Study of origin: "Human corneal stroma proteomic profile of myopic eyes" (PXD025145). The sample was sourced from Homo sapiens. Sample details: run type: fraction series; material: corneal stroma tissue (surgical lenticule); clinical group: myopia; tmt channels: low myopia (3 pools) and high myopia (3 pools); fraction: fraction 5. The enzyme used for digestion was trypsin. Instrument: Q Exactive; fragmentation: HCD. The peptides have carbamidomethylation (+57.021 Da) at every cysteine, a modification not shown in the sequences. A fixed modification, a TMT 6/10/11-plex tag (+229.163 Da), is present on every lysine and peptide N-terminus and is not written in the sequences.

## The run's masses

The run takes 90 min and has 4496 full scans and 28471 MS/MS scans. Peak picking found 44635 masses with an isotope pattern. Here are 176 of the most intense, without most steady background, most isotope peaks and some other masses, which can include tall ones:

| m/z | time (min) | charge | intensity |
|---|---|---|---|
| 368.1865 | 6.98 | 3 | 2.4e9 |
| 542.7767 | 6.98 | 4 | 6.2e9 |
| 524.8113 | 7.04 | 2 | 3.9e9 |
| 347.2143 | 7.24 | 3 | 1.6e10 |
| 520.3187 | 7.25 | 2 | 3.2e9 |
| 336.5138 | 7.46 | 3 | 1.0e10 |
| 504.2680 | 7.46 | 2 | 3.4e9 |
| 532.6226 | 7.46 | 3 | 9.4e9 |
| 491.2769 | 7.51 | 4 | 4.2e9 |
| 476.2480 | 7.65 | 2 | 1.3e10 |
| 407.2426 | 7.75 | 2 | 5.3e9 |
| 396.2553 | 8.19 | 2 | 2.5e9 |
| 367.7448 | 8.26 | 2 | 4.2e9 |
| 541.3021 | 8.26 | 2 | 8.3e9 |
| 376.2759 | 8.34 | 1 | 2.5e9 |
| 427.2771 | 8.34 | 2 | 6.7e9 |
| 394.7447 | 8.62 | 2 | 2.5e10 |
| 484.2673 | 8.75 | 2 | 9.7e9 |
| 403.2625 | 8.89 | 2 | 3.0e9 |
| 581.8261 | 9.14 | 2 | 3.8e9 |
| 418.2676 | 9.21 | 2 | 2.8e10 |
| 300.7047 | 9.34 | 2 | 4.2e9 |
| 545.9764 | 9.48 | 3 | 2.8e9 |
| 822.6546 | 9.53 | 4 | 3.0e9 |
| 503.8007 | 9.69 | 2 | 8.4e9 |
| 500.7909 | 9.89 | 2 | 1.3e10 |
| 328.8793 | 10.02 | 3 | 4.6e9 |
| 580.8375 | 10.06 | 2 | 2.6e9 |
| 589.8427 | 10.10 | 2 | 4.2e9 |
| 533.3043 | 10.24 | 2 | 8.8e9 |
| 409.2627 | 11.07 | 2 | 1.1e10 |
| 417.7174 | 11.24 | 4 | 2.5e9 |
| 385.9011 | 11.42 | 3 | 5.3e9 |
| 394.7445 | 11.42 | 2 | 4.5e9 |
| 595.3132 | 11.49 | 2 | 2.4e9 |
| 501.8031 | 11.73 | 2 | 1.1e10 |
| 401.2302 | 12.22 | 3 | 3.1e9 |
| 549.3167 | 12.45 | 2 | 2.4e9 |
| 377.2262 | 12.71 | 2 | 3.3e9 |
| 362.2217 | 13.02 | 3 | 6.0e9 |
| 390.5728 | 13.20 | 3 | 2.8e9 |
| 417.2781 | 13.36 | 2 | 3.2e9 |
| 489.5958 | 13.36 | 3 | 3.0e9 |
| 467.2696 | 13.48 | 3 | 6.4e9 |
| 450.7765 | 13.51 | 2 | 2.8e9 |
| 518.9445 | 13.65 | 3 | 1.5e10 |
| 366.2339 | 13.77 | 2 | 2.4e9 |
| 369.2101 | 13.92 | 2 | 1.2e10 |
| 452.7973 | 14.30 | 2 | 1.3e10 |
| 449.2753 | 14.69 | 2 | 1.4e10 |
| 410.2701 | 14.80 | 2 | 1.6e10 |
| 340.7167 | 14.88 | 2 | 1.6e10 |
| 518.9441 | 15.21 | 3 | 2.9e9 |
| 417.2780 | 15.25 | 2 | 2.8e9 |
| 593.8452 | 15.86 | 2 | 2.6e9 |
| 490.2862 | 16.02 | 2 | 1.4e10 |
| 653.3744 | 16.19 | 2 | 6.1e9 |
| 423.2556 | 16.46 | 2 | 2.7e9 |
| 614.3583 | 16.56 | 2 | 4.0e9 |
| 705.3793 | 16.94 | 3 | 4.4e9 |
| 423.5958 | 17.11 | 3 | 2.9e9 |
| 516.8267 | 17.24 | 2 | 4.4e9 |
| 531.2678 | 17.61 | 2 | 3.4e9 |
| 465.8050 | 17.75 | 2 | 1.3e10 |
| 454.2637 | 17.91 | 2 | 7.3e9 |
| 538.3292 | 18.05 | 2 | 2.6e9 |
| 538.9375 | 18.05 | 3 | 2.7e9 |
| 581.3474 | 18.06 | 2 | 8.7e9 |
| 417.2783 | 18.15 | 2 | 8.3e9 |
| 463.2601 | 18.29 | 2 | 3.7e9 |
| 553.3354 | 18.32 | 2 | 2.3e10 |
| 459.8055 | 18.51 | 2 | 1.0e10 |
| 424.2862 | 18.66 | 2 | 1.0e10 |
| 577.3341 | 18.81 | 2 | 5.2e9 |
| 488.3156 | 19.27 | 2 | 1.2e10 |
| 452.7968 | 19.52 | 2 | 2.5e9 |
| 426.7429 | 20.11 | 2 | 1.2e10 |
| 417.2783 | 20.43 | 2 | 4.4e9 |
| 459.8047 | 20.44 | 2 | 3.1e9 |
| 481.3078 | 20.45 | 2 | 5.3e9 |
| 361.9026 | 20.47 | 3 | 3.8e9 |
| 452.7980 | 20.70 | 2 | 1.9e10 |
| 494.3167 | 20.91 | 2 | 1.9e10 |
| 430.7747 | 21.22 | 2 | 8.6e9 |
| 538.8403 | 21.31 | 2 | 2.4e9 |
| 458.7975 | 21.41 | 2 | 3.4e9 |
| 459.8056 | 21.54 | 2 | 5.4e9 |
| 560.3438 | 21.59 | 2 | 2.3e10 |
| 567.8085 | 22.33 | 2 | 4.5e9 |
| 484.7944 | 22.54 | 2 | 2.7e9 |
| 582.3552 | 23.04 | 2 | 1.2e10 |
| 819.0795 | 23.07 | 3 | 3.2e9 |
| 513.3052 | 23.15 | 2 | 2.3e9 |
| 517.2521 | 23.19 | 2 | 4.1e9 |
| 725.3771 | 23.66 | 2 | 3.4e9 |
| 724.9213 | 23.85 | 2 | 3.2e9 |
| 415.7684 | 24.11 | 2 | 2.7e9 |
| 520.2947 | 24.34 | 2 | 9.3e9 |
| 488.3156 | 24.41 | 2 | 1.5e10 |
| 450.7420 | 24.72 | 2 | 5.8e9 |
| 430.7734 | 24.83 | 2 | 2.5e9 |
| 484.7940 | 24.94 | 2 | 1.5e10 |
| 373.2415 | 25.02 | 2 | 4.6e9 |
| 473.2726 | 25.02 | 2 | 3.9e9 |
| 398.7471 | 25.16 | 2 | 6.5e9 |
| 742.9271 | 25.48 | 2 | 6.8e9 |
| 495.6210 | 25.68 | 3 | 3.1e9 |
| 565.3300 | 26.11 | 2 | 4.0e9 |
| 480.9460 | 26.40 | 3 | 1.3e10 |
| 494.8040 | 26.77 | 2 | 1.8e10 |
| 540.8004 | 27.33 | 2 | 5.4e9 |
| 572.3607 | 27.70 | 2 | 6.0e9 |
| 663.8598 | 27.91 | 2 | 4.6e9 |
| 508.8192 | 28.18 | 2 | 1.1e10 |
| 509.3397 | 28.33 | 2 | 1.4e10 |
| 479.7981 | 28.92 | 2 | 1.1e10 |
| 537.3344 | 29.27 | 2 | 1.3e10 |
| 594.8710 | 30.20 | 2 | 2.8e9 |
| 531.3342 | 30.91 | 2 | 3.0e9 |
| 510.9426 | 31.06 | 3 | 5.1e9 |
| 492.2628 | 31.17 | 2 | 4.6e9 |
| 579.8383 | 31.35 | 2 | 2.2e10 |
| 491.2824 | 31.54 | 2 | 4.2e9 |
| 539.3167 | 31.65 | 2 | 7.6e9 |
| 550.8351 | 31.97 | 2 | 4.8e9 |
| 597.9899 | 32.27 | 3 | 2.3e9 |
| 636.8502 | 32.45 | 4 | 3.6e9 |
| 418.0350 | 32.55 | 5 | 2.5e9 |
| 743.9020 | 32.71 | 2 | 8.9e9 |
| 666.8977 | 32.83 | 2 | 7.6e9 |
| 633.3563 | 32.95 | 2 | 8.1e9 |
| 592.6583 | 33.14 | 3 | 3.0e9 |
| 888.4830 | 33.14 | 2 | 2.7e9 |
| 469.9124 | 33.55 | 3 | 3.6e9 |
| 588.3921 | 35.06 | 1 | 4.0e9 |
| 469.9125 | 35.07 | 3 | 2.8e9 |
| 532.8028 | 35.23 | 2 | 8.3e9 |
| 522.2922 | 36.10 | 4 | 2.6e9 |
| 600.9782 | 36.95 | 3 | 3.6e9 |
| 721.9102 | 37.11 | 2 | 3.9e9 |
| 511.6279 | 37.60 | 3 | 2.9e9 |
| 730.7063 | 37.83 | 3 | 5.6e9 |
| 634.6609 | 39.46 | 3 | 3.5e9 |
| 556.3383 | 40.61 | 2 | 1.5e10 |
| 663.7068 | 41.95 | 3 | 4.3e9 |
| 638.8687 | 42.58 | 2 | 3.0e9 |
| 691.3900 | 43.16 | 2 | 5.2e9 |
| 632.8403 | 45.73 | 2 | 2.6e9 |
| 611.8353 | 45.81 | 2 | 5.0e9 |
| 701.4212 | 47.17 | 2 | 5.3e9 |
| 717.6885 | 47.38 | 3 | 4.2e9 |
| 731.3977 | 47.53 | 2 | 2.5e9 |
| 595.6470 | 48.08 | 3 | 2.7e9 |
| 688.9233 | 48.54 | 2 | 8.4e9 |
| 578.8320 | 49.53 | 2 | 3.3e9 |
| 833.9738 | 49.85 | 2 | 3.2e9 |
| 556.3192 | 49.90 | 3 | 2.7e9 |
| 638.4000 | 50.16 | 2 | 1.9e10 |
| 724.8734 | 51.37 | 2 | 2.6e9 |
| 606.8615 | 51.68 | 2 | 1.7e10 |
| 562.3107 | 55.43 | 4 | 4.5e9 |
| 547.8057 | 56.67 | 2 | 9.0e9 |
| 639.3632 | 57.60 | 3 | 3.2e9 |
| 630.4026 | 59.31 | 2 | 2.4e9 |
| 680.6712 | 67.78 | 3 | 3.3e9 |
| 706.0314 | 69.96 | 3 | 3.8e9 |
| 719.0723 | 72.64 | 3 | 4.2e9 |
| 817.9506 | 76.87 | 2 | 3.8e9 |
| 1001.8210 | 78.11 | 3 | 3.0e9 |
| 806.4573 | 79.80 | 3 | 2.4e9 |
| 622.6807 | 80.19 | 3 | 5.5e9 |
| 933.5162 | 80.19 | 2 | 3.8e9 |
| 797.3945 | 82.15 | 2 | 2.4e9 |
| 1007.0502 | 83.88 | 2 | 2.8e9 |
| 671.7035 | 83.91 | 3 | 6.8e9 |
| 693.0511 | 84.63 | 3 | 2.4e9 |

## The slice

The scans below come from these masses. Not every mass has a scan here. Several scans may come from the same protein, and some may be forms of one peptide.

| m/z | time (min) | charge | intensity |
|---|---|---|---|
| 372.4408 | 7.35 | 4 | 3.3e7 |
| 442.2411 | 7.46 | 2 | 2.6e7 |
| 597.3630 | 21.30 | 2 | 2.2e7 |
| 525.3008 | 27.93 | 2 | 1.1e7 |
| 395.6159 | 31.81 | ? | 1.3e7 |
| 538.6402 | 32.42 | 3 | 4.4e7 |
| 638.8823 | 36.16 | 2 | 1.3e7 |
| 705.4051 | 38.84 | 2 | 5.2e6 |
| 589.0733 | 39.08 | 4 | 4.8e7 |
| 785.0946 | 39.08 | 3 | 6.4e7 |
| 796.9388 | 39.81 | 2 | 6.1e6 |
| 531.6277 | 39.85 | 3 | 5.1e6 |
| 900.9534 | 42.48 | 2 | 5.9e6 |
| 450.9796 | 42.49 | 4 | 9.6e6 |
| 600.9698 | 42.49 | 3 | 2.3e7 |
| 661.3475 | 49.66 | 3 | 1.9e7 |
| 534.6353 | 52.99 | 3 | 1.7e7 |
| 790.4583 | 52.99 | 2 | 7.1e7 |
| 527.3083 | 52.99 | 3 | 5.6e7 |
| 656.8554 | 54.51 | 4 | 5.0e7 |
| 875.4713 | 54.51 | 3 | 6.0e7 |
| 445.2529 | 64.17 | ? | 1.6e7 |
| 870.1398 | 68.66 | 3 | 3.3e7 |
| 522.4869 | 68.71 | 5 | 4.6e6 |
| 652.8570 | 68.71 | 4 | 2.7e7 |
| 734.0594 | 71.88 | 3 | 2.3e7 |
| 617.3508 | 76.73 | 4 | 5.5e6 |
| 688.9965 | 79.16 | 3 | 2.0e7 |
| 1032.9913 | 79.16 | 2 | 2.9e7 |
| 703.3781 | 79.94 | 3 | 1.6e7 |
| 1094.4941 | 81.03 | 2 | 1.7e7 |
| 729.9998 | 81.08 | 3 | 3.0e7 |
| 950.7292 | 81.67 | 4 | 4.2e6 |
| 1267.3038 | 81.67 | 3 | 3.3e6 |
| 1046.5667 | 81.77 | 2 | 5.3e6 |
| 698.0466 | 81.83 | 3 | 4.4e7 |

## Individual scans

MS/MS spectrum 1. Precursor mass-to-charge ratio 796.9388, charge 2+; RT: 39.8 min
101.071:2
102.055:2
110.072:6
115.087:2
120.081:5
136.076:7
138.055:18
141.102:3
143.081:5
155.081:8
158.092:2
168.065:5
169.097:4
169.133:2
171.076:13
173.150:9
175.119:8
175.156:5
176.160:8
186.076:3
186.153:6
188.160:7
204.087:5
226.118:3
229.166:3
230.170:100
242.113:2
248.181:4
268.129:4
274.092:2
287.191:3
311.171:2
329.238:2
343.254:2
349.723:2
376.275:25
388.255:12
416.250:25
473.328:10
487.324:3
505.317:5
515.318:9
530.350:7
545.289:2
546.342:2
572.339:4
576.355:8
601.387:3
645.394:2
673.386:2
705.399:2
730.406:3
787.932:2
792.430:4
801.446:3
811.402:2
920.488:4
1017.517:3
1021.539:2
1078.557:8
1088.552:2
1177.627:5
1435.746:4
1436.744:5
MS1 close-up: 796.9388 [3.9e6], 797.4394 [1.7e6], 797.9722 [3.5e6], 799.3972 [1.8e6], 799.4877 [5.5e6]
Call: WVGTGASEAEK
Confidence: near certain
Competing matches: none found
From: Gelsolin (GSN, P06396)
Annotated peaks:
376.275: y1
505.317: y2
576.355: y3
705.399: y4
792.430: y5
920.488: y7
1021.539: y8
1078.557: y9
1177.627: y10
416.250: b1
515.318: b2
572.339: b3
673.386: b4
730.406: b5
801.446: b6
1017.517: b8
1088.552: b9
388.255: a1
487.324: a2
645.394: a4
787.932: precursor-H2O 2+
102.055: immonium E
230.170: intact tag

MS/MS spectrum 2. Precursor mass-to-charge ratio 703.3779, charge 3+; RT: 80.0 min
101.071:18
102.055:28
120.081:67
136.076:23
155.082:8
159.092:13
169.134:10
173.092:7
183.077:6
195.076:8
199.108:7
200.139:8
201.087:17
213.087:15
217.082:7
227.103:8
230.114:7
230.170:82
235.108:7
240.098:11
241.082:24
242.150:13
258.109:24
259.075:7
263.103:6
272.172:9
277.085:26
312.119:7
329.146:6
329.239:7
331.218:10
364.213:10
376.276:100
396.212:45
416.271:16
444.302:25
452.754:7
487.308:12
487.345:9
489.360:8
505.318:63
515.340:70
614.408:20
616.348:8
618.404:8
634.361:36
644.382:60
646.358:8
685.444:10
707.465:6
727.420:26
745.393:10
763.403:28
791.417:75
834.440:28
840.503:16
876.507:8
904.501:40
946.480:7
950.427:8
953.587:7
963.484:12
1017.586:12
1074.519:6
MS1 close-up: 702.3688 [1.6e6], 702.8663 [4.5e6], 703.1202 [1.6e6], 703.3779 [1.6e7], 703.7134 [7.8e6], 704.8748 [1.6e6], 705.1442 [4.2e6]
Call: TLAEM[Oxidation]LLQEAEEEK
Confidence: near certain
Competing matches: none found
From: Olfactomedin-like protein 1 (OLFML1, Q6UWY5)
Annotated peaks:
376.276: y1
505.318: y2
634.361: y3
763.403: y4
834.440: y5
963.484: y6
331.218: b1
444.302: b2
515.340: b3
644.382: b4
791.417: b5
904.501: b6
1017.586: b7
487.308: y2-H2O
616.348: y3-H2O
745.393: y4-H2O
1074.519: y7-NH3
727.420: b5-CH4SO
840.503: b6-CH4SO
953.587: b7-CH4SO
487.345: a3
876.507: a6
173.092: internal AE-CO
183.077: internal AE-H2O
201.087: internal AE
230.114: internal QE-CO
240.098: internal QE-H2O
242.150: internal LQ
258.109: internal QE
259.075: internal EM[Oxidation]-H2O
277.085: internal EM[Oxidation]
329.146: internal QEA
101.071: immonium Q
102.055: immonium E
230.170: intact tag

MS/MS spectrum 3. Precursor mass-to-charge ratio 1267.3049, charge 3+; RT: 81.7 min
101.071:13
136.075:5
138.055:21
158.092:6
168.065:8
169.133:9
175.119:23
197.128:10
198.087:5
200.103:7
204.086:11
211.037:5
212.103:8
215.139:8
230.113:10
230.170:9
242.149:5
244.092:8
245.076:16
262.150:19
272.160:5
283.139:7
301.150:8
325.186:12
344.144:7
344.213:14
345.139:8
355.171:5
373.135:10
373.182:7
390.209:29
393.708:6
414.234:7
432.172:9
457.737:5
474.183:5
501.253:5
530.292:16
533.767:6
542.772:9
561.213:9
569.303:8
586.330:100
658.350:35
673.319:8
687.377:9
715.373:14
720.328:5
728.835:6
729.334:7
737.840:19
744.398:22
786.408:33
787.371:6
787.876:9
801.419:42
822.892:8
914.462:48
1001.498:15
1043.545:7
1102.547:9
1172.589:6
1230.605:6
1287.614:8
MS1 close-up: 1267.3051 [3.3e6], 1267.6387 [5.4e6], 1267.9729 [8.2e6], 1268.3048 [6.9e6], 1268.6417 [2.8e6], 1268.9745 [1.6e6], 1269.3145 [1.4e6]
Call: NWQGAQSTQDEVAASAILTAQLDEELGGTPVQSR
Confidence: near certain
Competing matches: none found
From: Gelsolin (GSN, P06396)
Annotated peaks:
175.119: y1
262.150: y2
390.209: y3
586.330: y5
687.377: y6
744.398: y7
801.419: y8
1043.545: y10
1172.589: y11
1287.614: y12
344.213: b1
530.292: b2
658.350: b3
715.373: b4
786.408: b5
914.462: b6
1001.498: b7
1102.547: b8
1230.605: b9
158.092: y1-NH3
373.182: y3-NH3
569.303: y5-NH3
169.133: internal PV-CO
197.128: internal PV
200.103: internal AQ
212.103: internal TQ-H2O
215.139: internal LT
230.113: internal TQ
242.149: internal QL
244.092: internal QD
245.076: internal DE
272.160: internal SAI
283.139: internal TAQ-H2O
301.150: internal TAQ
325.186: internal PVQ
344.144: internal DEV
345.139: internal TQD
373.135: internal QDE
414.234: internal LTAQ
432.172: internal STQD
474.183: internal TQDE
101.071: immonium Q
230.170: intact tag

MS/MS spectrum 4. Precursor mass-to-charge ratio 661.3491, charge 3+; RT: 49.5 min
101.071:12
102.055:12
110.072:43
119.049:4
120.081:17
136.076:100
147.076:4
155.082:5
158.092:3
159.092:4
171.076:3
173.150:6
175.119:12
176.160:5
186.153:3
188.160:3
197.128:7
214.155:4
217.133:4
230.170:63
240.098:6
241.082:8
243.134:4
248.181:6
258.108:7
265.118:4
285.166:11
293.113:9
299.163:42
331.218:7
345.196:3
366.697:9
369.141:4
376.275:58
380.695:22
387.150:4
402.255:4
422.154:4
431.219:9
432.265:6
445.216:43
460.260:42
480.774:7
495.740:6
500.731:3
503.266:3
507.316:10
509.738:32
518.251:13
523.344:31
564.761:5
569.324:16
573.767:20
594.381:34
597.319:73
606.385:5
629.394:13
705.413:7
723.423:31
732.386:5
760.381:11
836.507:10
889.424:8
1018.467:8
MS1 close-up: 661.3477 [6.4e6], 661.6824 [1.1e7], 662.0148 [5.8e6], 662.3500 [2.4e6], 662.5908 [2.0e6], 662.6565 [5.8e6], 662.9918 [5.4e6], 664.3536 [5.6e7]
Call: TEHYEEQIEAFK
Confidence: near certain
Competing matches: none found
From: Complement component C9 (C9, P02748)
Annotated peaks:
376.275: y1
523.344: y2
594.381: y3
723.423: y4
836.507: y5
331.218: b1
460.260: b2
597.319: b3
299.163: b3 2+
760.381: b4
380.695: b4 2+
889.424: b5
445.216: b5 2+
1018.467: b6
509.738: b6 2+
573.767: b7 2+
705.413: y4-H2O
500.731: b6-H2O 2+
564.761: b7-H2O 2+
432.265: a2
569.324: a3
732.386: a4
240.098: internal EQ-H2O
243.134: internal IE
258.108: internal EQ
265.118: internal YE-CO
293.113: internal YE
369.141: internal EEQ-H2O
387.150: internal EEQ
422.154: internal YEE
101.071: immonium Q
102.055: immonium E
110.072: immonium H
120.081: immonium F
136.076: immonium Y
230.170: intact tag

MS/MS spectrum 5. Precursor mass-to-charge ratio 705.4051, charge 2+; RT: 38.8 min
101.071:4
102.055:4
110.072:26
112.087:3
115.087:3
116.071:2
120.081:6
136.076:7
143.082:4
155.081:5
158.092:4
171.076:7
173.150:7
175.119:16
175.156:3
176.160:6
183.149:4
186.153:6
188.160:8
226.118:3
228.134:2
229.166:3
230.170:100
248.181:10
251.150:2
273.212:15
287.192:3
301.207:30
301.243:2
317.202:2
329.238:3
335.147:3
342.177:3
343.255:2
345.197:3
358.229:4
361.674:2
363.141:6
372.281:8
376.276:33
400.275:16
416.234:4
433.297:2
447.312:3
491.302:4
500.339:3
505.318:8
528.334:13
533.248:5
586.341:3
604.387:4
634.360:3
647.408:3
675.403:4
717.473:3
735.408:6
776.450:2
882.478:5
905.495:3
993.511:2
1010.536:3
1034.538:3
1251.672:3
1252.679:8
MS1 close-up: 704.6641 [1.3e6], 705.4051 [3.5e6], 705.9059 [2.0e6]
Call: AVQFTEEK
Confidence: near certain
Competing matches: none found
From: Endophilin-B1 (SH3GLB1, Q9Y371) (or a close relative)
Annotated peaks:
376.276: y1
505.318: y2
634.360: y3
735.408: y4
882.478: y5
1010.536: y6
301.207: b1
400.275: b2
528.334: b3
675.403: b4
776.450: b5
905.495: b6
1034.538: b7
993.511: y6-NH3
273.212: a1
372.281: a2
500.339: a3
647.408: a4
101.071: immonium Q
102.055: immonium E
120.081: immonium F
230.170: intact tag

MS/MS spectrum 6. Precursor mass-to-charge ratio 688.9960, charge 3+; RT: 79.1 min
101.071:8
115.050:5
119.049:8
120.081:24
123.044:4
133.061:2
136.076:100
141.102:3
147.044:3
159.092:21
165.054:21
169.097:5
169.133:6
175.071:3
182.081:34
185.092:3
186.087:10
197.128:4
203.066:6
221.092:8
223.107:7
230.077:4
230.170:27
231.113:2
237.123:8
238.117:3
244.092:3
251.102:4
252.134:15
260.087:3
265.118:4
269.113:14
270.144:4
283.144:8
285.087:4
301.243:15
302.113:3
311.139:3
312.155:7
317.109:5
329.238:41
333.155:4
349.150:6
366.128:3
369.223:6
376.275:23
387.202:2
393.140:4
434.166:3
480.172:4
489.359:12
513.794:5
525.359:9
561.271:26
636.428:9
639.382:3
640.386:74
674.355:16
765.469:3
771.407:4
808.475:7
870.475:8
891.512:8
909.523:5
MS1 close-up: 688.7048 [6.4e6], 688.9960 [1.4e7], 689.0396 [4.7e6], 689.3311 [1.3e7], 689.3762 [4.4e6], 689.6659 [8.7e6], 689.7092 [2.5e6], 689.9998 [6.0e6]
Call: VPVDPATYGQFYGGDSY
Confidence: very likely
Competing matches: none found
From: Gelsolin (GSN, P06396)
Annotated peaks:
182.081: y1
269.113: y2
329.238: b1
525.359: b3
640.386: b4
808.475: b6
909.523: b7
251.102: y2-H2O
366.128: y3-H2O
480.172: y5-H2O
891.512: b7-H2O
301.243: a1
115.050: internal GG
141.102: internal PA-CO
169.097: internal PA
169.133: internal PV-CO
175.071: internal DS-CO
186.087: internal GQ
197.128: internal PV
203.066: internal DS
221.092: internal YG
230.077: internal GGD
237.123: internal TY-CO
252.134: internal PAT-H2O
260.087: internal GDS
265.118: internal TY
270.144: internal PAT
283.144: internal FY-CO
311.139: internal FY
312.155: internal PVD
317.109: internal GGDS
333.155: internal GQF
349.150: internal YGQ
393.140: internal YGGD
101.071: immonium Q
120.081: immonium F
136.076: immonium Y
230.170: intact tag

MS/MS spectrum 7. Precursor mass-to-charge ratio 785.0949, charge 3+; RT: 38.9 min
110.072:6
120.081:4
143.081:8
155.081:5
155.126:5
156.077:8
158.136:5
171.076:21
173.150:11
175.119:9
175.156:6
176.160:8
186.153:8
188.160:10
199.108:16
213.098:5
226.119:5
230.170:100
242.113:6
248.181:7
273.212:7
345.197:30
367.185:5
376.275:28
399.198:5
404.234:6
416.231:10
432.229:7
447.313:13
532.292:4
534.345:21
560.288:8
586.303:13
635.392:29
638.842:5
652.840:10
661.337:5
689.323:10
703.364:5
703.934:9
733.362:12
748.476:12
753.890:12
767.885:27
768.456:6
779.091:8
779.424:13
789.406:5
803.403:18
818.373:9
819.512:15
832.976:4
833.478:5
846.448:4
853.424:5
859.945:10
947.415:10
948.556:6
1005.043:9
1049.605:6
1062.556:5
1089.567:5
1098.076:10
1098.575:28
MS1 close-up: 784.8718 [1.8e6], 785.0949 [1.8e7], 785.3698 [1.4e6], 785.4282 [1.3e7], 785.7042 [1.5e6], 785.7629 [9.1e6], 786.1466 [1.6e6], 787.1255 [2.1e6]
Call: DSQEEEKTEALTSAK
Confidence: near certain
Competing matches: none found
From: Gelsolin (GSN, P06396)
Annotated peaks:
376.275: y1
447.313: y2
534.345: y3
635.392: y4
748.476: y5
819.512: y6
948.556: y7
1049.605: y8
703.934: y9 2+
768.456: y10 2+
832.976: y11 2+
1005.043: y14 2+
345.197: b1
432.229: b2
560.288: b3
689.323: b4
818.373: b5
947.415: b6
652.840: b7 2+
703.364: b8 2+
767.885: b9 2+
803.403: b10 2+
859.945: b11 2+
404.234: a2
532.292: a3
661.337: a4
779.091: precursor-H2O 3+
779.424: precursor-NH3 3+
230.170: intact tag
833.478: y11 2+ M+1

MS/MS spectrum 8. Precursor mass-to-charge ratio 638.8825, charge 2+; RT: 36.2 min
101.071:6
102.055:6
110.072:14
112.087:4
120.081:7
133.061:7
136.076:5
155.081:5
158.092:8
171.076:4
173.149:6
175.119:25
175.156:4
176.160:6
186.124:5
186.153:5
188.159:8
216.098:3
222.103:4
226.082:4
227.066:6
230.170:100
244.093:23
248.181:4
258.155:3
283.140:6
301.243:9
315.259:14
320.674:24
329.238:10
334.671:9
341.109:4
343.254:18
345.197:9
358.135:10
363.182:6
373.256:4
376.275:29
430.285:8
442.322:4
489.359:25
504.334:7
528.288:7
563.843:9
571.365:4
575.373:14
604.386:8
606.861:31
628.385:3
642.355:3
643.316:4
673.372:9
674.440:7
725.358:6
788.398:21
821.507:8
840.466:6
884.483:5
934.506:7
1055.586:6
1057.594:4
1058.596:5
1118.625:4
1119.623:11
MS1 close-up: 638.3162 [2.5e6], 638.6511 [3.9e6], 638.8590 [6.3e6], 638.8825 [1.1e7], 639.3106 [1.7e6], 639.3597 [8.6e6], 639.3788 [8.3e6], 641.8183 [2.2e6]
Call: LSQDDIK
Confidence: very likely
Competing matches: none found
From: 72 kDa type IV collagenase (MMP2, P08253) (or a close relative)
Annotated peaks:
376.275: y1
489.359: y2
604.386: y3
934.506: y6
343.254: b1
430.285: b2
673.372: b4
788.398: b5
315.259: a1
101.071: immonium Q
230.170: intact tag

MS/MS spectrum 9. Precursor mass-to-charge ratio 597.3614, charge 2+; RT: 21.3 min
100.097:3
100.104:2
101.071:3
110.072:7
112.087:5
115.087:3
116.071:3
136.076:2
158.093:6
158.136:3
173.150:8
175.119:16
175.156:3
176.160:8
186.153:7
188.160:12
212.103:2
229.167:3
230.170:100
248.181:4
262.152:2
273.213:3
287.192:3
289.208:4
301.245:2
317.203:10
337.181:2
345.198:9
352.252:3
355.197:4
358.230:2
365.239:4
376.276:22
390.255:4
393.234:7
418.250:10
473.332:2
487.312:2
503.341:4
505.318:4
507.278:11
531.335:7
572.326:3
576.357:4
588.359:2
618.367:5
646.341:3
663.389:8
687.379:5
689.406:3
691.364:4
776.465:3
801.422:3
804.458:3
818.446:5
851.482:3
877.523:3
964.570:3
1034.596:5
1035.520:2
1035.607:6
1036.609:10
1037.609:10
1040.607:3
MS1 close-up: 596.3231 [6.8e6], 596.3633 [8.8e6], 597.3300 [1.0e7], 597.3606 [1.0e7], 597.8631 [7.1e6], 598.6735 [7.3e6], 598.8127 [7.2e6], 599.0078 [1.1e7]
Call: STISAEK
Confidence: near certain
Competing matches: none found
From: Complement factor H-related protein 2 (CFHR2, P36980)
Annotated peaks:
376.276: y1
505.318: y2
576.357: y3
663.389: y4
776.465: y5
877.523: y6
317.203: b1
418.250: b2
531.335: b3
618.367: b4
689.406: b5
818.446: b6
487.312: y2-H2O
289.208: a1
390.255: a2
503.341: a3
588.359: precursor-H2O 2+
230.170: intact tag

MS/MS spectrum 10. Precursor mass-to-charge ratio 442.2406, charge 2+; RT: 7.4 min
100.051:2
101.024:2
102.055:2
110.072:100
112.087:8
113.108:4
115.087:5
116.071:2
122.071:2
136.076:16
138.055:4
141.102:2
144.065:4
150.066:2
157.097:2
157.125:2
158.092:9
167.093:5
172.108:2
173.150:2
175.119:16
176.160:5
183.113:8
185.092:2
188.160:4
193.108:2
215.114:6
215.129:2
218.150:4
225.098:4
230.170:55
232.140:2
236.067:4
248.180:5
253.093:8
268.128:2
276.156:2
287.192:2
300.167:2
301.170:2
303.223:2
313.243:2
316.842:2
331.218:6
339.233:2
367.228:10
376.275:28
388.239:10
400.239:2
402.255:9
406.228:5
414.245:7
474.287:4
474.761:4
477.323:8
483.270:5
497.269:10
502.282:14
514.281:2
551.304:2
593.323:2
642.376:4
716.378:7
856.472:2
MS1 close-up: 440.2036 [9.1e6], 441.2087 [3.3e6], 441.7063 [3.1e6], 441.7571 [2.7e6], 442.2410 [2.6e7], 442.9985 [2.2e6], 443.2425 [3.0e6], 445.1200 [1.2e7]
Call: none found

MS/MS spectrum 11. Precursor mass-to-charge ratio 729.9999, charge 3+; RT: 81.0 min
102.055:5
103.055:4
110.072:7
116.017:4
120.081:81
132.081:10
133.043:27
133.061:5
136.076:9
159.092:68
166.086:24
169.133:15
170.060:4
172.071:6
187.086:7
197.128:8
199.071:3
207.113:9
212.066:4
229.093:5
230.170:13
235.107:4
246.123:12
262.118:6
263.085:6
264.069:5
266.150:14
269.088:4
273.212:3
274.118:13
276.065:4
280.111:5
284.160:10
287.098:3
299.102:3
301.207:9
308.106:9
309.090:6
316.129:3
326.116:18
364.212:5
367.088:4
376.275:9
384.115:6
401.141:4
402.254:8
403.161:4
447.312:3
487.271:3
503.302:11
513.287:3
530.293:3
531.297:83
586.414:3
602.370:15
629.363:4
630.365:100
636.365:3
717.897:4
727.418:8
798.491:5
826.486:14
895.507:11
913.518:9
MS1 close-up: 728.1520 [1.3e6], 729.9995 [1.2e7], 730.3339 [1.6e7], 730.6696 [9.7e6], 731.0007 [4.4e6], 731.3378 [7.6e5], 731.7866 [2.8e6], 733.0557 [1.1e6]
Call: ATEVPVSWESFNNGDCF
Confidence: near certain
Competing matches: none found
From: Gelsolin (GSN, P06396)
Annotated peaks:
166.086: y1
326.116: y2
301.207: b1
402.254: b2
531.297: b3
630.365: b4
727.418: b5
826.486: b6
913.518: b7
308.106: y2-H2O
513.287: b3-H2O
895.507: b7-H2O
273.212: a1
503.302: a3
602.370: a4
798.491: a6
169.133: internal VP-CO
172.071: internal NG
197.128: internal VP
207.113: internal SF-CO
229.093: internal NN
235.107: internal SF
246.123: internal SW-CO
262.118: internal FN
266.150: internal PVS-H2O
274.118: internal SW
276.065: internal DC
284.160: internal PVS
287.098: internal NGD
316.129: internal WE
401.141: internal NNGD
403.161: internal SWE
102.055: immonium E
120.081: immonium F
133.043: immonium C(cam)
159.092: immonium W
230.170: intact tag

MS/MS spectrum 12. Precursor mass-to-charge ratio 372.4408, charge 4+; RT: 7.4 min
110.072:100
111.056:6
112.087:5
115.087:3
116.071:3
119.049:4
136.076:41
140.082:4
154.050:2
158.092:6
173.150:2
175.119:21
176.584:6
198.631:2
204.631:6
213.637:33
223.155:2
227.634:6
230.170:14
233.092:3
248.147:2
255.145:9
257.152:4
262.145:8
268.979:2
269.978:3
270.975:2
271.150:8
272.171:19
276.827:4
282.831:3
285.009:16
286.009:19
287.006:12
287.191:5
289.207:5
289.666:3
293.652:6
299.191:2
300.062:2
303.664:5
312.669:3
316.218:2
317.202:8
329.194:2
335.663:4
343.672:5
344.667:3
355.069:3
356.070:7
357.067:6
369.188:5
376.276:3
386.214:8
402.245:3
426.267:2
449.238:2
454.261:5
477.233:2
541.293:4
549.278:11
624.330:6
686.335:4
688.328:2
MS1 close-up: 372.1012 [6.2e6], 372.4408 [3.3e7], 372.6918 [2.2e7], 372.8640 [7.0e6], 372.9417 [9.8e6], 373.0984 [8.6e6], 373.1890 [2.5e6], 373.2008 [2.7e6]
Call: SHSM[Oxidation]IHYNPR
Confidence: near certain
Competing matches: none found
From: Olfactomedin-like protein 1 (OLFML1, Q6UWY5)
Annotated peaks:
175.119: y1
272.171: y2
386.214: y3
549.278: y4
686.335: y5
343.672: y5 2+
317.202: b1
454.261: b2
227.634: b2 2+
541.293: b3
271.150: b3 2+
688.328: b4
344.667: b4 2+
158.092: y1-NH3
255.145: y2-NH3
369.188: y3-NH3
262.145: b3-H2O 2+
624.330: b4-CH4SO
335.663: b4-H2O 2+
289.207: a1
426.267: a2
110.072: immonium H
112.087: immonium R-NH3
136.076: immonium Y
230.170: intact tag

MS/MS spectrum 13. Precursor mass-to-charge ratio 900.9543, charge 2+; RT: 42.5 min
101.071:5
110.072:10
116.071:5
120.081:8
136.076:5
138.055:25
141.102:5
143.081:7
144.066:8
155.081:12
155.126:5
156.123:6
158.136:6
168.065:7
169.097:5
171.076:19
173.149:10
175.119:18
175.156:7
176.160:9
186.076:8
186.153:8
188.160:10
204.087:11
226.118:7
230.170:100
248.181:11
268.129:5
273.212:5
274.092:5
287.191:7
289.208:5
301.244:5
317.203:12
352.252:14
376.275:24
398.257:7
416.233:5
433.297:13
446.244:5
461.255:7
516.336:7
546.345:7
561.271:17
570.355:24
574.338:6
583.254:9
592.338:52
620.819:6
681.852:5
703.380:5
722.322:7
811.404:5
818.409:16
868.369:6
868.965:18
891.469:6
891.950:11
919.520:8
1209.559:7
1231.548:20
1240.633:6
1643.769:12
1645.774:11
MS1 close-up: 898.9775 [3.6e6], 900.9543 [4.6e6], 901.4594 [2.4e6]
Call: SEDCFILDHGK + a sodium ion in place of a proton (+21.982 Da) (site open)
Confidence: very likely
Competing matches: none found
From: Gelsolin (GSN, P06396)
Annotated peaks:
376.275: y1
433.297: y2
570.355: y3
1240.633: y8
620.819: y8 2+
317.203: b1
446.244: b2
561.271: b3
868.369: b5
1231.548: b8
289.208: a1
891.950: precursor-H2O 2+
110.072: immonium H
120.081: immonium F
230.170: intact tag

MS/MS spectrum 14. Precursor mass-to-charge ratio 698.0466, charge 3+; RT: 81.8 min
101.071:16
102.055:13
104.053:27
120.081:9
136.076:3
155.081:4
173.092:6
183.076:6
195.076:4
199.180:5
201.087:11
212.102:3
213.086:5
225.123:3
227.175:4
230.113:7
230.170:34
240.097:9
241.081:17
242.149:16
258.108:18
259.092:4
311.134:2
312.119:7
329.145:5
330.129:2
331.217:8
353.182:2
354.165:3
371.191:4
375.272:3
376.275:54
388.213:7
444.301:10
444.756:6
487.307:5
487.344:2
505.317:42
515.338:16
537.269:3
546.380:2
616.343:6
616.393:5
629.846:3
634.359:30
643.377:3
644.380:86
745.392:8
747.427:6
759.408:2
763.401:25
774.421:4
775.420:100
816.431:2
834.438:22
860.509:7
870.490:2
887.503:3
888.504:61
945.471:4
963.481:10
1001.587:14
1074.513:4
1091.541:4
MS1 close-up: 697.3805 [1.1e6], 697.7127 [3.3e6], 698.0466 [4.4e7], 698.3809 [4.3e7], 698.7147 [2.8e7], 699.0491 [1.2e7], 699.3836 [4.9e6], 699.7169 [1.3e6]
Relative to scan 2, this peptide measures about 15.99 Da lighter. The peaks in common include scan 2's b3, b4, y1, y2, y3, y4, y5 and y6. Shifted by that mass: that scan's b5 to 775.420, b6 to 888.504, b7 to 1001.587.
Call: TLAEMLLQEAEEEK
Confidence: near certain
Competing matches: none found
From: Olfactomedin-like protein 1 (OLFML1, Q6UWY5)
Annotated peaks:
376.275: y1
505.317: y2
634.359: y3
763.401: y4
834.438: y5
963.481: y6
1091.541: y7
331.217: b1
444.301: b2
515.338: b3
644.380: b4
775.420: b5
888.504: b6
1001.587: b7
487.307: y2-H2O
616.343: y3-H2O
745.392: y4-H2O
816.431: y5-H2O
945.471: y6-H2O
1074.513: y7-NH3
537.269: y7-H2O 2+
870.490: b6-H2O
487.344: a3
747.427: a5
860.509: a6
173.092: internal AE-CO
183.076: internal AE-H2O
199.180: internal LL-CO
201.087: internal AE
227.175: internal LL
230.113: internal QE-CO
240.097: internal QE-H2O
241.081: internal EE-H2O
242.149: internal LQ
258.108: internal QE
259.092: internal EE
311.134: internal QEA-H2O
312.119: internal EAE-H2O
329.145: internal QEA
330.129: internal EAE
353.182: internal LQE-H2O
371.191: internal LQE
101.071: immonium Q
102.055: immonium E
104.053: immonium M
230.170: intact tag

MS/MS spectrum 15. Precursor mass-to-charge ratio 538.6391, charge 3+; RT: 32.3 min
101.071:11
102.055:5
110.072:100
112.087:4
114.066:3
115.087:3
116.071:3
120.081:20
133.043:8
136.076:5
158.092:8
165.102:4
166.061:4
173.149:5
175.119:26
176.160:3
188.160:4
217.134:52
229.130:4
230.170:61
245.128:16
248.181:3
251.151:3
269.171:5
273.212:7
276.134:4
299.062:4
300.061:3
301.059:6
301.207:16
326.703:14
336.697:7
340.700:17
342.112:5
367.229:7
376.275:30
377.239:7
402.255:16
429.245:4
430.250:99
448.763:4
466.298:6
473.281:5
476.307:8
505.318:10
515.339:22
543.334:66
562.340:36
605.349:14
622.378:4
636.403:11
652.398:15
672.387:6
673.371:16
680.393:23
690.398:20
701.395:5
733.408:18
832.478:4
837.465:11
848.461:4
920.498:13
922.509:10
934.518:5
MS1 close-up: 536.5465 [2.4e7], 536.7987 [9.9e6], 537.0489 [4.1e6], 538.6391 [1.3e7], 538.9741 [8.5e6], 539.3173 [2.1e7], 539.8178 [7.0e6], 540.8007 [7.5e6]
Call: AEIHPFQGEK
Confidence: near certain
Competing matches: none found
From: Protein MGARP (MGARP, Q8TDB4)
Annotated peaks:
376.275: y1
505.318: y2
562.340: y3
690.398: y4
837.465: y5
934.518: y6
301.207: b1
430.250: b2
543.334: b3
680.393: b4
340.700: b4 2+
672.387: y4-H2O
673.371: y4-NH3
336.697: y4-H2O 2+
273.212: a1
402.255: a2
515.339: a3
652.398: a4
217.134: internal PF-CO
245.128: internal PF
251.151: internal IH
276.134: internal FQ
101.071: immonium Q
102.055: immonium E
110.072: immonium H
120.081: immonium F
230.170: intact tag
Likely also present: FVEQVAR, 2+, precursor 539.32. Ions: y1 175.119, y4 473.281, b2 476.307, b3 605.349, y6 701.395, b4 733.408, b5 832.478

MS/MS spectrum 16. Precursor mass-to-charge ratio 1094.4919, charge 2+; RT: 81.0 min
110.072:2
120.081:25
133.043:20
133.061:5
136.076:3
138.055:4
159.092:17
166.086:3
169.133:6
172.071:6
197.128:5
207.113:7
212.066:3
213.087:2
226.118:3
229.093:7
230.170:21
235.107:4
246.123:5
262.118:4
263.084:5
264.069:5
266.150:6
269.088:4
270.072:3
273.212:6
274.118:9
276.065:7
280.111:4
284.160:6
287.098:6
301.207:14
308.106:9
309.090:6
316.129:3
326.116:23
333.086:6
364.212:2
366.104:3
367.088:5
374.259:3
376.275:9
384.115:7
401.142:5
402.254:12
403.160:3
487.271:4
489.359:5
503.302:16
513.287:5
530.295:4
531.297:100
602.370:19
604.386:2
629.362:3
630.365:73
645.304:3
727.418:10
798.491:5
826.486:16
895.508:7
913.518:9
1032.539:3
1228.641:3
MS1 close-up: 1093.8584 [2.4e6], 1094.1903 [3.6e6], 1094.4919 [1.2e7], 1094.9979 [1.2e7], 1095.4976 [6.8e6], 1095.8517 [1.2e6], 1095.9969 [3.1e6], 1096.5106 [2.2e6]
Same neutral mass as scan 11, at another charge and at about the same time. Shared peaks include that scan's b2, b3, b4, b5, b6, b7, y1 and y2.
Call: ATEVPVSWESFNNGDCF
Confidence: near certain
Competing matches: none found
From: Gelsolin (GSN, P06396)
Annotated peaks:
166.086: y1
326.116: y2
301.207: b1
402.254: b2
531.297: b3
630.365: b4
727.418: b5
826.486: b6
913.518: b7
1228.641: b9
308.106: y2-H2O
513.287: b3-H2O
895.508: b7-H2O
273.212: a1
374.259: a2
503.302: a3
602.370: a4
798.491: a6
169.133: internal VP-CO
172.071: internal NG
197.128: internal VP
207.113: internal SF-CO
229.093: internal NN
235.107: internal SF
246.123: internal SW-CO
262.118: internal FN
266.150: internal PVS-H2O
274.118: internal SW
276.065: internal DC
284.160: internal PVS
287.098: internal NGD
316.129: internal WE
333.086: internal GDC
401.142: internal NNGD
403.160: internal SWE
120.081: immonium F
133.043: immonium C(cam)
159.092: immonium W
230.170: intact tag

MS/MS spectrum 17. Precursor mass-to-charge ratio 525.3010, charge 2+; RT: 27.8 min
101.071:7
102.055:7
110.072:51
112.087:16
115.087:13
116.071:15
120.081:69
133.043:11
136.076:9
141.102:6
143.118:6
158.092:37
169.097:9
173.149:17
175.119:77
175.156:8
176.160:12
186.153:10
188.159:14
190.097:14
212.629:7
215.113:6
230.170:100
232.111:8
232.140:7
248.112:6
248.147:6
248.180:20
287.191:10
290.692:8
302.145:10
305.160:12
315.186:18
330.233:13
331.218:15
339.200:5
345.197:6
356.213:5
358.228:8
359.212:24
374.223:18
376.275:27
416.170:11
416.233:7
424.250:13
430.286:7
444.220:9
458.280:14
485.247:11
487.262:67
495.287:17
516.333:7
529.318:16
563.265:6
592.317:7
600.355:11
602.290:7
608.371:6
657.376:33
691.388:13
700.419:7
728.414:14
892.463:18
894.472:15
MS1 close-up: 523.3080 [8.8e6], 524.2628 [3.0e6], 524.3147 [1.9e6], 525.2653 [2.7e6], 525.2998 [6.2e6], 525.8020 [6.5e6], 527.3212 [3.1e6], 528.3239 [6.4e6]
Call: EVAAGAFR
Confidence: near certain
Competing matches: none found
From: Chondroadherin (CHAD, O15335)
Annotated peaks:
175.119: y1
592.317: y6
691.388: y7
359.212: b1
458.280: b2
529.318: b3
600.355: b4
657.376: b5
728.414: b6
158.092: y1-NH3
305.160: y2-NH3
331.218: a1
430.286: a2
700.419: a6
102.055: immonium E
112.087: immonium R-NH3
120.081: immonium F
230.170: intact tag

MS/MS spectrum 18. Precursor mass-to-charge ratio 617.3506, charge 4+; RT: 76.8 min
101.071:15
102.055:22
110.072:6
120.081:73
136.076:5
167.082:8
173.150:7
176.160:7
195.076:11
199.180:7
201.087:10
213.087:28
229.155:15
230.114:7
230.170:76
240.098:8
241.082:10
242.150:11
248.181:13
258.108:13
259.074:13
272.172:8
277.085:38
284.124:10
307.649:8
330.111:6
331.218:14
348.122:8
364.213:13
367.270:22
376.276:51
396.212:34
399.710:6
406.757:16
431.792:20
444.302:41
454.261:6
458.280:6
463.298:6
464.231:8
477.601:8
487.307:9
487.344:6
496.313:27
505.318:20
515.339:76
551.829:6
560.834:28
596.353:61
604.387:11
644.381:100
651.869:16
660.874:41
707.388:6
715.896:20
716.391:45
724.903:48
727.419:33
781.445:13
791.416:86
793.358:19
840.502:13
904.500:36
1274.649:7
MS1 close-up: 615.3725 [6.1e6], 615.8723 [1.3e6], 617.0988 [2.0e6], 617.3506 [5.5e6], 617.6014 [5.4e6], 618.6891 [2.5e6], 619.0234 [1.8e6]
Call: TLAEM[Oxidation]LLQEAEEEKK as its M+1 isotope
Confidence: near certain
Competing matches: none found
From: Olfactomedin-like protein 1 (OLFML1, Q6UWY5)
Annotated peaks:
376.276: y1
367.270: y2 2+
431.792: y3 2+
496.313: y4 2+
560.834: y5 2+
596.353: y6 2+
660.874: y7 2+
724.903: y8 2+
781.445: y9 2+
331.218: b1
444.302: b2
515.339: b3
644.381: b4
791.416: b5
904.500: b6
487.307: y4-H2O 2+
551.829: y5-H2O 2+
651.869: y7-H2O 2+
715.896: y8-H2O 2+
716.391: y8-NH3 2+
727.419: b5-CH4SO
840.502: b6-CH4SO
487.344: a3
201.087: internal AE
230.114: internal QE-CO
240.098: internal QE-H2O
242.150: internal LQ
258.108: internal QE
259.074: internal EM[Oxidation]-H2O
277.085: internal EM[Oxidation]
330.111: internal AEM[Oxidation]-H2O
348.122: internal AEM[Oxidation]
101.071: immonium Q
102.055: immonium E
230.170: intact tag

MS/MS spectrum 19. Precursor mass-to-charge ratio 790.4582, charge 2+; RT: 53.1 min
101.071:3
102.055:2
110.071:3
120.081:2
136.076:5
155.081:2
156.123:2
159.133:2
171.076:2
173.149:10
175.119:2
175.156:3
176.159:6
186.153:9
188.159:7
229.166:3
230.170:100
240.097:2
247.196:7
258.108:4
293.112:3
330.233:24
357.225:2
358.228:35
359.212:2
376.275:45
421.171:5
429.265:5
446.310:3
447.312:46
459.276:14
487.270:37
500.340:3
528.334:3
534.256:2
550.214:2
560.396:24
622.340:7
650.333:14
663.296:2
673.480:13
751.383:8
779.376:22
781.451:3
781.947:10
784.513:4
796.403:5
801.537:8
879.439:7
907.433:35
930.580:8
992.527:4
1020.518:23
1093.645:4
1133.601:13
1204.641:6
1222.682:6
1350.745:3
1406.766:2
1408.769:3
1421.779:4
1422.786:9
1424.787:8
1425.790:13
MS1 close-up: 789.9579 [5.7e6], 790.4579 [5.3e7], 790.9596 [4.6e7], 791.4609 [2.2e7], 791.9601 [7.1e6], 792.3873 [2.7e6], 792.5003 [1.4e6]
Call: QEYEQLIAK
Confidence: near certain
Competing matches: none found
From: Keratin, type I cytoskeletal 9 (KRT9, P35527) (or a close relative), a common contaminant
Annotated peaks:
376.275: y1
447.312: y2
560.396: y3
673.480: y4
801.537: y5
930.580: y6
1093.645: y7
1222.682: y8
358.228: b1
487.270: b2
650.333: b3
779.376: b4
907.433: b5
1020.518: b6
1133.601: b7
1204.641: b8
784.513: y5-NH3
330.233: a1
459.276: a2
622.340: a3
751.383: a4
879.439: a5
992.527: a6
781.451: precursor-H2O 2+
781.947: precursor-NH3 2+
240.097: internal EQ-H2O
258.108: internal EQ
293.112: internal EY
421.171: internal YEQ
534.256: internal YEQL
550.214: internal EYEQ
101.071: immonium Q
102.055: immonium E
136.076: immonium Y
230.170: intact tag

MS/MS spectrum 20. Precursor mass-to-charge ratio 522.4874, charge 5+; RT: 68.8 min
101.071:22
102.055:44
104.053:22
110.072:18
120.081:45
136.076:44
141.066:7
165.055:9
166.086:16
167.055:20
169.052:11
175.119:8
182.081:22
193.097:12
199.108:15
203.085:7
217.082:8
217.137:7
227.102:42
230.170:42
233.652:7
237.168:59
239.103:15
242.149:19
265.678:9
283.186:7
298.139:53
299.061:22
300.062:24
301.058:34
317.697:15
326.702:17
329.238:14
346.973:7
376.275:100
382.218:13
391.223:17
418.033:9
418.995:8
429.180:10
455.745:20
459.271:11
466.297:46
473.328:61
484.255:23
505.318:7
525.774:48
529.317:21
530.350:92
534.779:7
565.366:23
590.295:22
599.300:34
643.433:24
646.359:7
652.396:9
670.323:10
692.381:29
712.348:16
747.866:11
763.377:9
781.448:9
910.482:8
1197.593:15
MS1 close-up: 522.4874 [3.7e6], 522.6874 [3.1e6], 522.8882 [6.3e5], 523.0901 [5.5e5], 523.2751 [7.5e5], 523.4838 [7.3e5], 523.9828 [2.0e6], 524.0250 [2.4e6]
Call: VHVSEEGTEPEAMLQVLGPK
Confidence: near certain
Competing matches: none found
From: Gelsolin (GSN, P06396)
Annotated peaks:
376.275: y1
473.328: y2
237.168: y2 2+
530.350: y3
265.678: y3 2+
643.433: y4
329.238: b1
466.297: b2
233.652: b2 2+
565.366: b3
283.186: b3 2+
652.396: b4
326.702: b4 2+
391.223: b5 2+
910.482: b6
455.745: b6 2+
484.255: b7 2+
534.779: b8 2+
1197.593: b9
599.300: b9 2+
712.348: b11 2+
747.866: b12 2+
317.697: b4-H2O 2+
382.218: b5-H2O 2+
525.774: b8-H2O 2+
590.295: b9-H2O 2+
199.108: internal EP-CO
203.085: internal AM
217.082: internal SE
227.102: internal EP
242.149: internal LQ
298.139: internal PEA
429.180: internal PEAM
670.323: internal PEAMLQ
101.071: immonium Q
102.055: immonium E
104.053: immonium M
110.072: immonium H
230.170: intact tag

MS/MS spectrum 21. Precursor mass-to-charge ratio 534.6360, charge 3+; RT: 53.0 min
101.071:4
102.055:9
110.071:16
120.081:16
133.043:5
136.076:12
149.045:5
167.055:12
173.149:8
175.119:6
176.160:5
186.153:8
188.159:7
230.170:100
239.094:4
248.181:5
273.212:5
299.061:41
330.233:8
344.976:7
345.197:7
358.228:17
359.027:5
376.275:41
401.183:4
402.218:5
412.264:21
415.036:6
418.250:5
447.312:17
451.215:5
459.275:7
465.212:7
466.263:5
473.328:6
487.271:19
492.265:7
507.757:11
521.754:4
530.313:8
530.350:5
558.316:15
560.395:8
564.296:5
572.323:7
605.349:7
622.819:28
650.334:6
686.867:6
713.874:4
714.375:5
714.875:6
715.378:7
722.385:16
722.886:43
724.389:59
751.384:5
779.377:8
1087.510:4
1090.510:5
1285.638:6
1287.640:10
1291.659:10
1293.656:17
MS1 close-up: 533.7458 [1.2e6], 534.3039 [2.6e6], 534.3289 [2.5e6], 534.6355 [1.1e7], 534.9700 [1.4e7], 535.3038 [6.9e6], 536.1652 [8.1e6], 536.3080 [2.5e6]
Call: no confident match

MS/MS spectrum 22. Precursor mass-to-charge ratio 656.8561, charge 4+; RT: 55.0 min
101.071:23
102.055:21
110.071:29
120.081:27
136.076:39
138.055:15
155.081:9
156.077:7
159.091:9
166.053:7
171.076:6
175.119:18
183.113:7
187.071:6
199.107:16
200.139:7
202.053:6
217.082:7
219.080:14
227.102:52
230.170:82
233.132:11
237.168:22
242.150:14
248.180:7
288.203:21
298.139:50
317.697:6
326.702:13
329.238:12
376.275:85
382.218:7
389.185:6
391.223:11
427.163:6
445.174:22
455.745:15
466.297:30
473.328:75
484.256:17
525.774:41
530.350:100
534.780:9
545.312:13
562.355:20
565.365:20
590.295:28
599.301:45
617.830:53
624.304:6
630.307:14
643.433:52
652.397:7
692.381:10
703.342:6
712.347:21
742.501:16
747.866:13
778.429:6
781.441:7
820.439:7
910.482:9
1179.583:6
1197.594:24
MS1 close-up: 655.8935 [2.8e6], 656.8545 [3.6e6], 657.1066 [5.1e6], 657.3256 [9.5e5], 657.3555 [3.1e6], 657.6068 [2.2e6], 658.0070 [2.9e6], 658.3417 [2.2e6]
Against scan 20, the neutral mass is about 15.99 Da heavier. The peaks in common include scan 20's b9 2+, b11 2+, b12 2+, y1, y2, y2 2+, y3 and y4.
Call: VHVSEEGTEPEAM[Oxidation]LQVLGPK
Confidence: near certain
Competing matches: none found
From: Gelsolin (GSN, P06396)
Annotated peaks:
376.275: y1
473.328: y2
237.168: y2 2+
530.350: y3
643.433: y4
742.501: y5
329.238: b1
466.297: b2
565.365: b3
652.397: b4
326.702: b4 2+
781.441: b5
391.223: b5 2+
910.482: b6
455.745: b6 2+
484.256: b7 2+
534.780: b8 2+
1197.594: b9
599.301: b9 2+
712.347: b11 2+
747.866: b12 2+
317.697: b4-H2O 2+
382.218: b5-H2O 2+
525.774: b8-H2O 2+
1179.583: b9-H2O
590.295: b9-H2O 2+
703.342: b11-H2O 2+
155.081: internal GP
187.071: internal EG
199.107: internal EP-CO
217.082: internal SE
219.080: internal AM[Oxidation]
227.102: internal EP
242.150: internal LQ
298.139: internal PEA
389.185: internal M[Oxidation]LQ
445.174: internal PEAM[Oxidation]
101.071: immonium Q
102.055: immonium E
110.071: immonium H
230.170: intact tag

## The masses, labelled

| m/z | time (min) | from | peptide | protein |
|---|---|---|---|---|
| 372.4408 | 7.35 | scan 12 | SHSM[Oxidation]IHYNPR | OLFML1 |
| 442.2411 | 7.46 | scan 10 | not assigned | - |
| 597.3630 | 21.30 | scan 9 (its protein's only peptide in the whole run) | STISAEK | CFHR2 (rests on one peptide) |
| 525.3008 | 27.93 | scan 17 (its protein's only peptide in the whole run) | EVAAGAFR | CHAD (rests on one peptide) |
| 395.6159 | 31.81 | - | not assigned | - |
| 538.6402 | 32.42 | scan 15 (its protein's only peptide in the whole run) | AEIHPFQGEK | MGARP (rests on one peptide) |
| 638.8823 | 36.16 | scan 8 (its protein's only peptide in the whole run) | LSQDDIK | MMP2 (or a close relative) (rests on one peptide) |
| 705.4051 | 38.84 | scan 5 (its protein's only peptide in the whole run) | AVQFTEEK | SH3GLB1 (or a close relative) (rests on one peptide) |
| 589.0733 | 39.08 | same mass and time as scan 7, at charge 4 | DSQEEEKTEALTSAK | GSN |
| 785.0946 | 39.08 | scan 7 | DSQEEEKTEALTSAK | GSN |
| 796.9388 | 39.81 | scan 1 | WVGTGASEAEK | GSN |
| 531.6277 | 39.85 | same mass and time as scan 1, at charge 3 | WVGTGASEAEK | GSN |
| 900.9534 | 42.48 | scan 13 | SEDCFILDHGK plus a sodium ion in place of a proton (+21.982 Da), site not determined | GSN |
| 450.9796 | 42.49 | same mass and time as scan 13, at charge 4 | SEDCFILDHGK with a sodium ion in place of a proton (+21.982 Da); the site is not settled | GSN |
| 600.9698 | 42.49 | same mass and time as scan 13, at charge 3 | SEDCFILDHGK with a sodium ion in place of a proton (+21.982 Da) (unlocalised) | GSN |
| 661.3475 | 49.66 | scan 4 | TEHYEEQIEAFK | C9 |
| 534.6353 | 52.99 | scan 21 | not assigned | - |
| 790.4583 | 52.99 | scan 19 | QEYEQLIAK | KRT9 (or a close relative), a contaminant |
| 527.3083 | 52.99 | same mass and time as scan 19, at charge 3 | QEYEQLIAK | KRT9 (or a close relative), a contaminant |
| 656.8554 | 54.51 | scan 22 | VHVSEEGTEPEAM[Oxidation]LQVLGPK | GSN |
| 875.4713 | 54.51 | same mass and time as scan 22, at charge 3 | VHVSEEGTEPEAM[Oxidation]LQVLGPK | GSN |
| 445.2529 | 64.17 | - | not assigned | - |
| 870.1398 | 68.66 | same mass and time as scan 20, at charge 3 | VHVSEEGTEPEAMLQVLGPK | GSN |
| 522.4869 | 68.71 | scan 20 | VHVSEEGTEPEAMLQVLGPK | GSN |
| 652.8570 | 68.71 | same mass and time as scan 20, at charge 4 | VHVSEEGTEPEAMLQVLGPK | GSN |
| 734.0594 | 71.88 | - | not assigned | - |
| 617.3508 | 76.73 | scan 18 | TLAEM[Oxidation]LLQEAEEEKK as its M+1 isotope | OLFML1 |
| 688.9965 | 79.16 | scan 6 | VPVDPATYGQFYGGDSY | GSN |
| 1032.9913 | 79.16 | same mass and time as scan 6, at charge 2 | VPVDPATYGQFYGGDSY | GSN |
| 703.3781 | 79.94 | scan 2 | TLAEM[Oxidation]LLQEAEEEK | OLFML1 |
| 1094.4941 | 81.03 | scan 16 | ATEVPVSWESFNNGDCF | GSN |
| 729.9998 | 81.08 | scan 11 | ATEVPVSWESFNNGDCF | GSN |
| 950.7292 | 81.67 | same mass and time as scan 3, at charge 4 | NWQGAQSTQDEVAASAILTAQLDEELGGTPVQSR | GSN |
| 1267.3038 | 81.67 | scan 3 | NWQGAQSTQDEVAASAILTAQLDEELGGTPVQSR | GSN |
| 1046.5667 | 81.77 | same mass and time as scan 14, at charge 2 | TLAEMLLQEAEEEK | OLFML1 |
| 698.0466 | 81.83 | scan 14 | TLAEMLLQEAEEEK | OLFML1 |

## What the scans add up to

- Scans 1, 3, 6, 7, 11, 13, 16, 20 and 22: 7 peptides of Gelsolin (GSN, P06396). These scans cover residues 200-216, 258-277, 328-338, 458-474, 492-525, 605-615 and 714-728 of its 782 residues.
- Scans 2, 12, 14 and 18: 3 peptides of Olfactomedin-like protein 1 (OLFML1, Q6UWY5). These scans cover residues 118-132 and 367-376 of its 402 residues.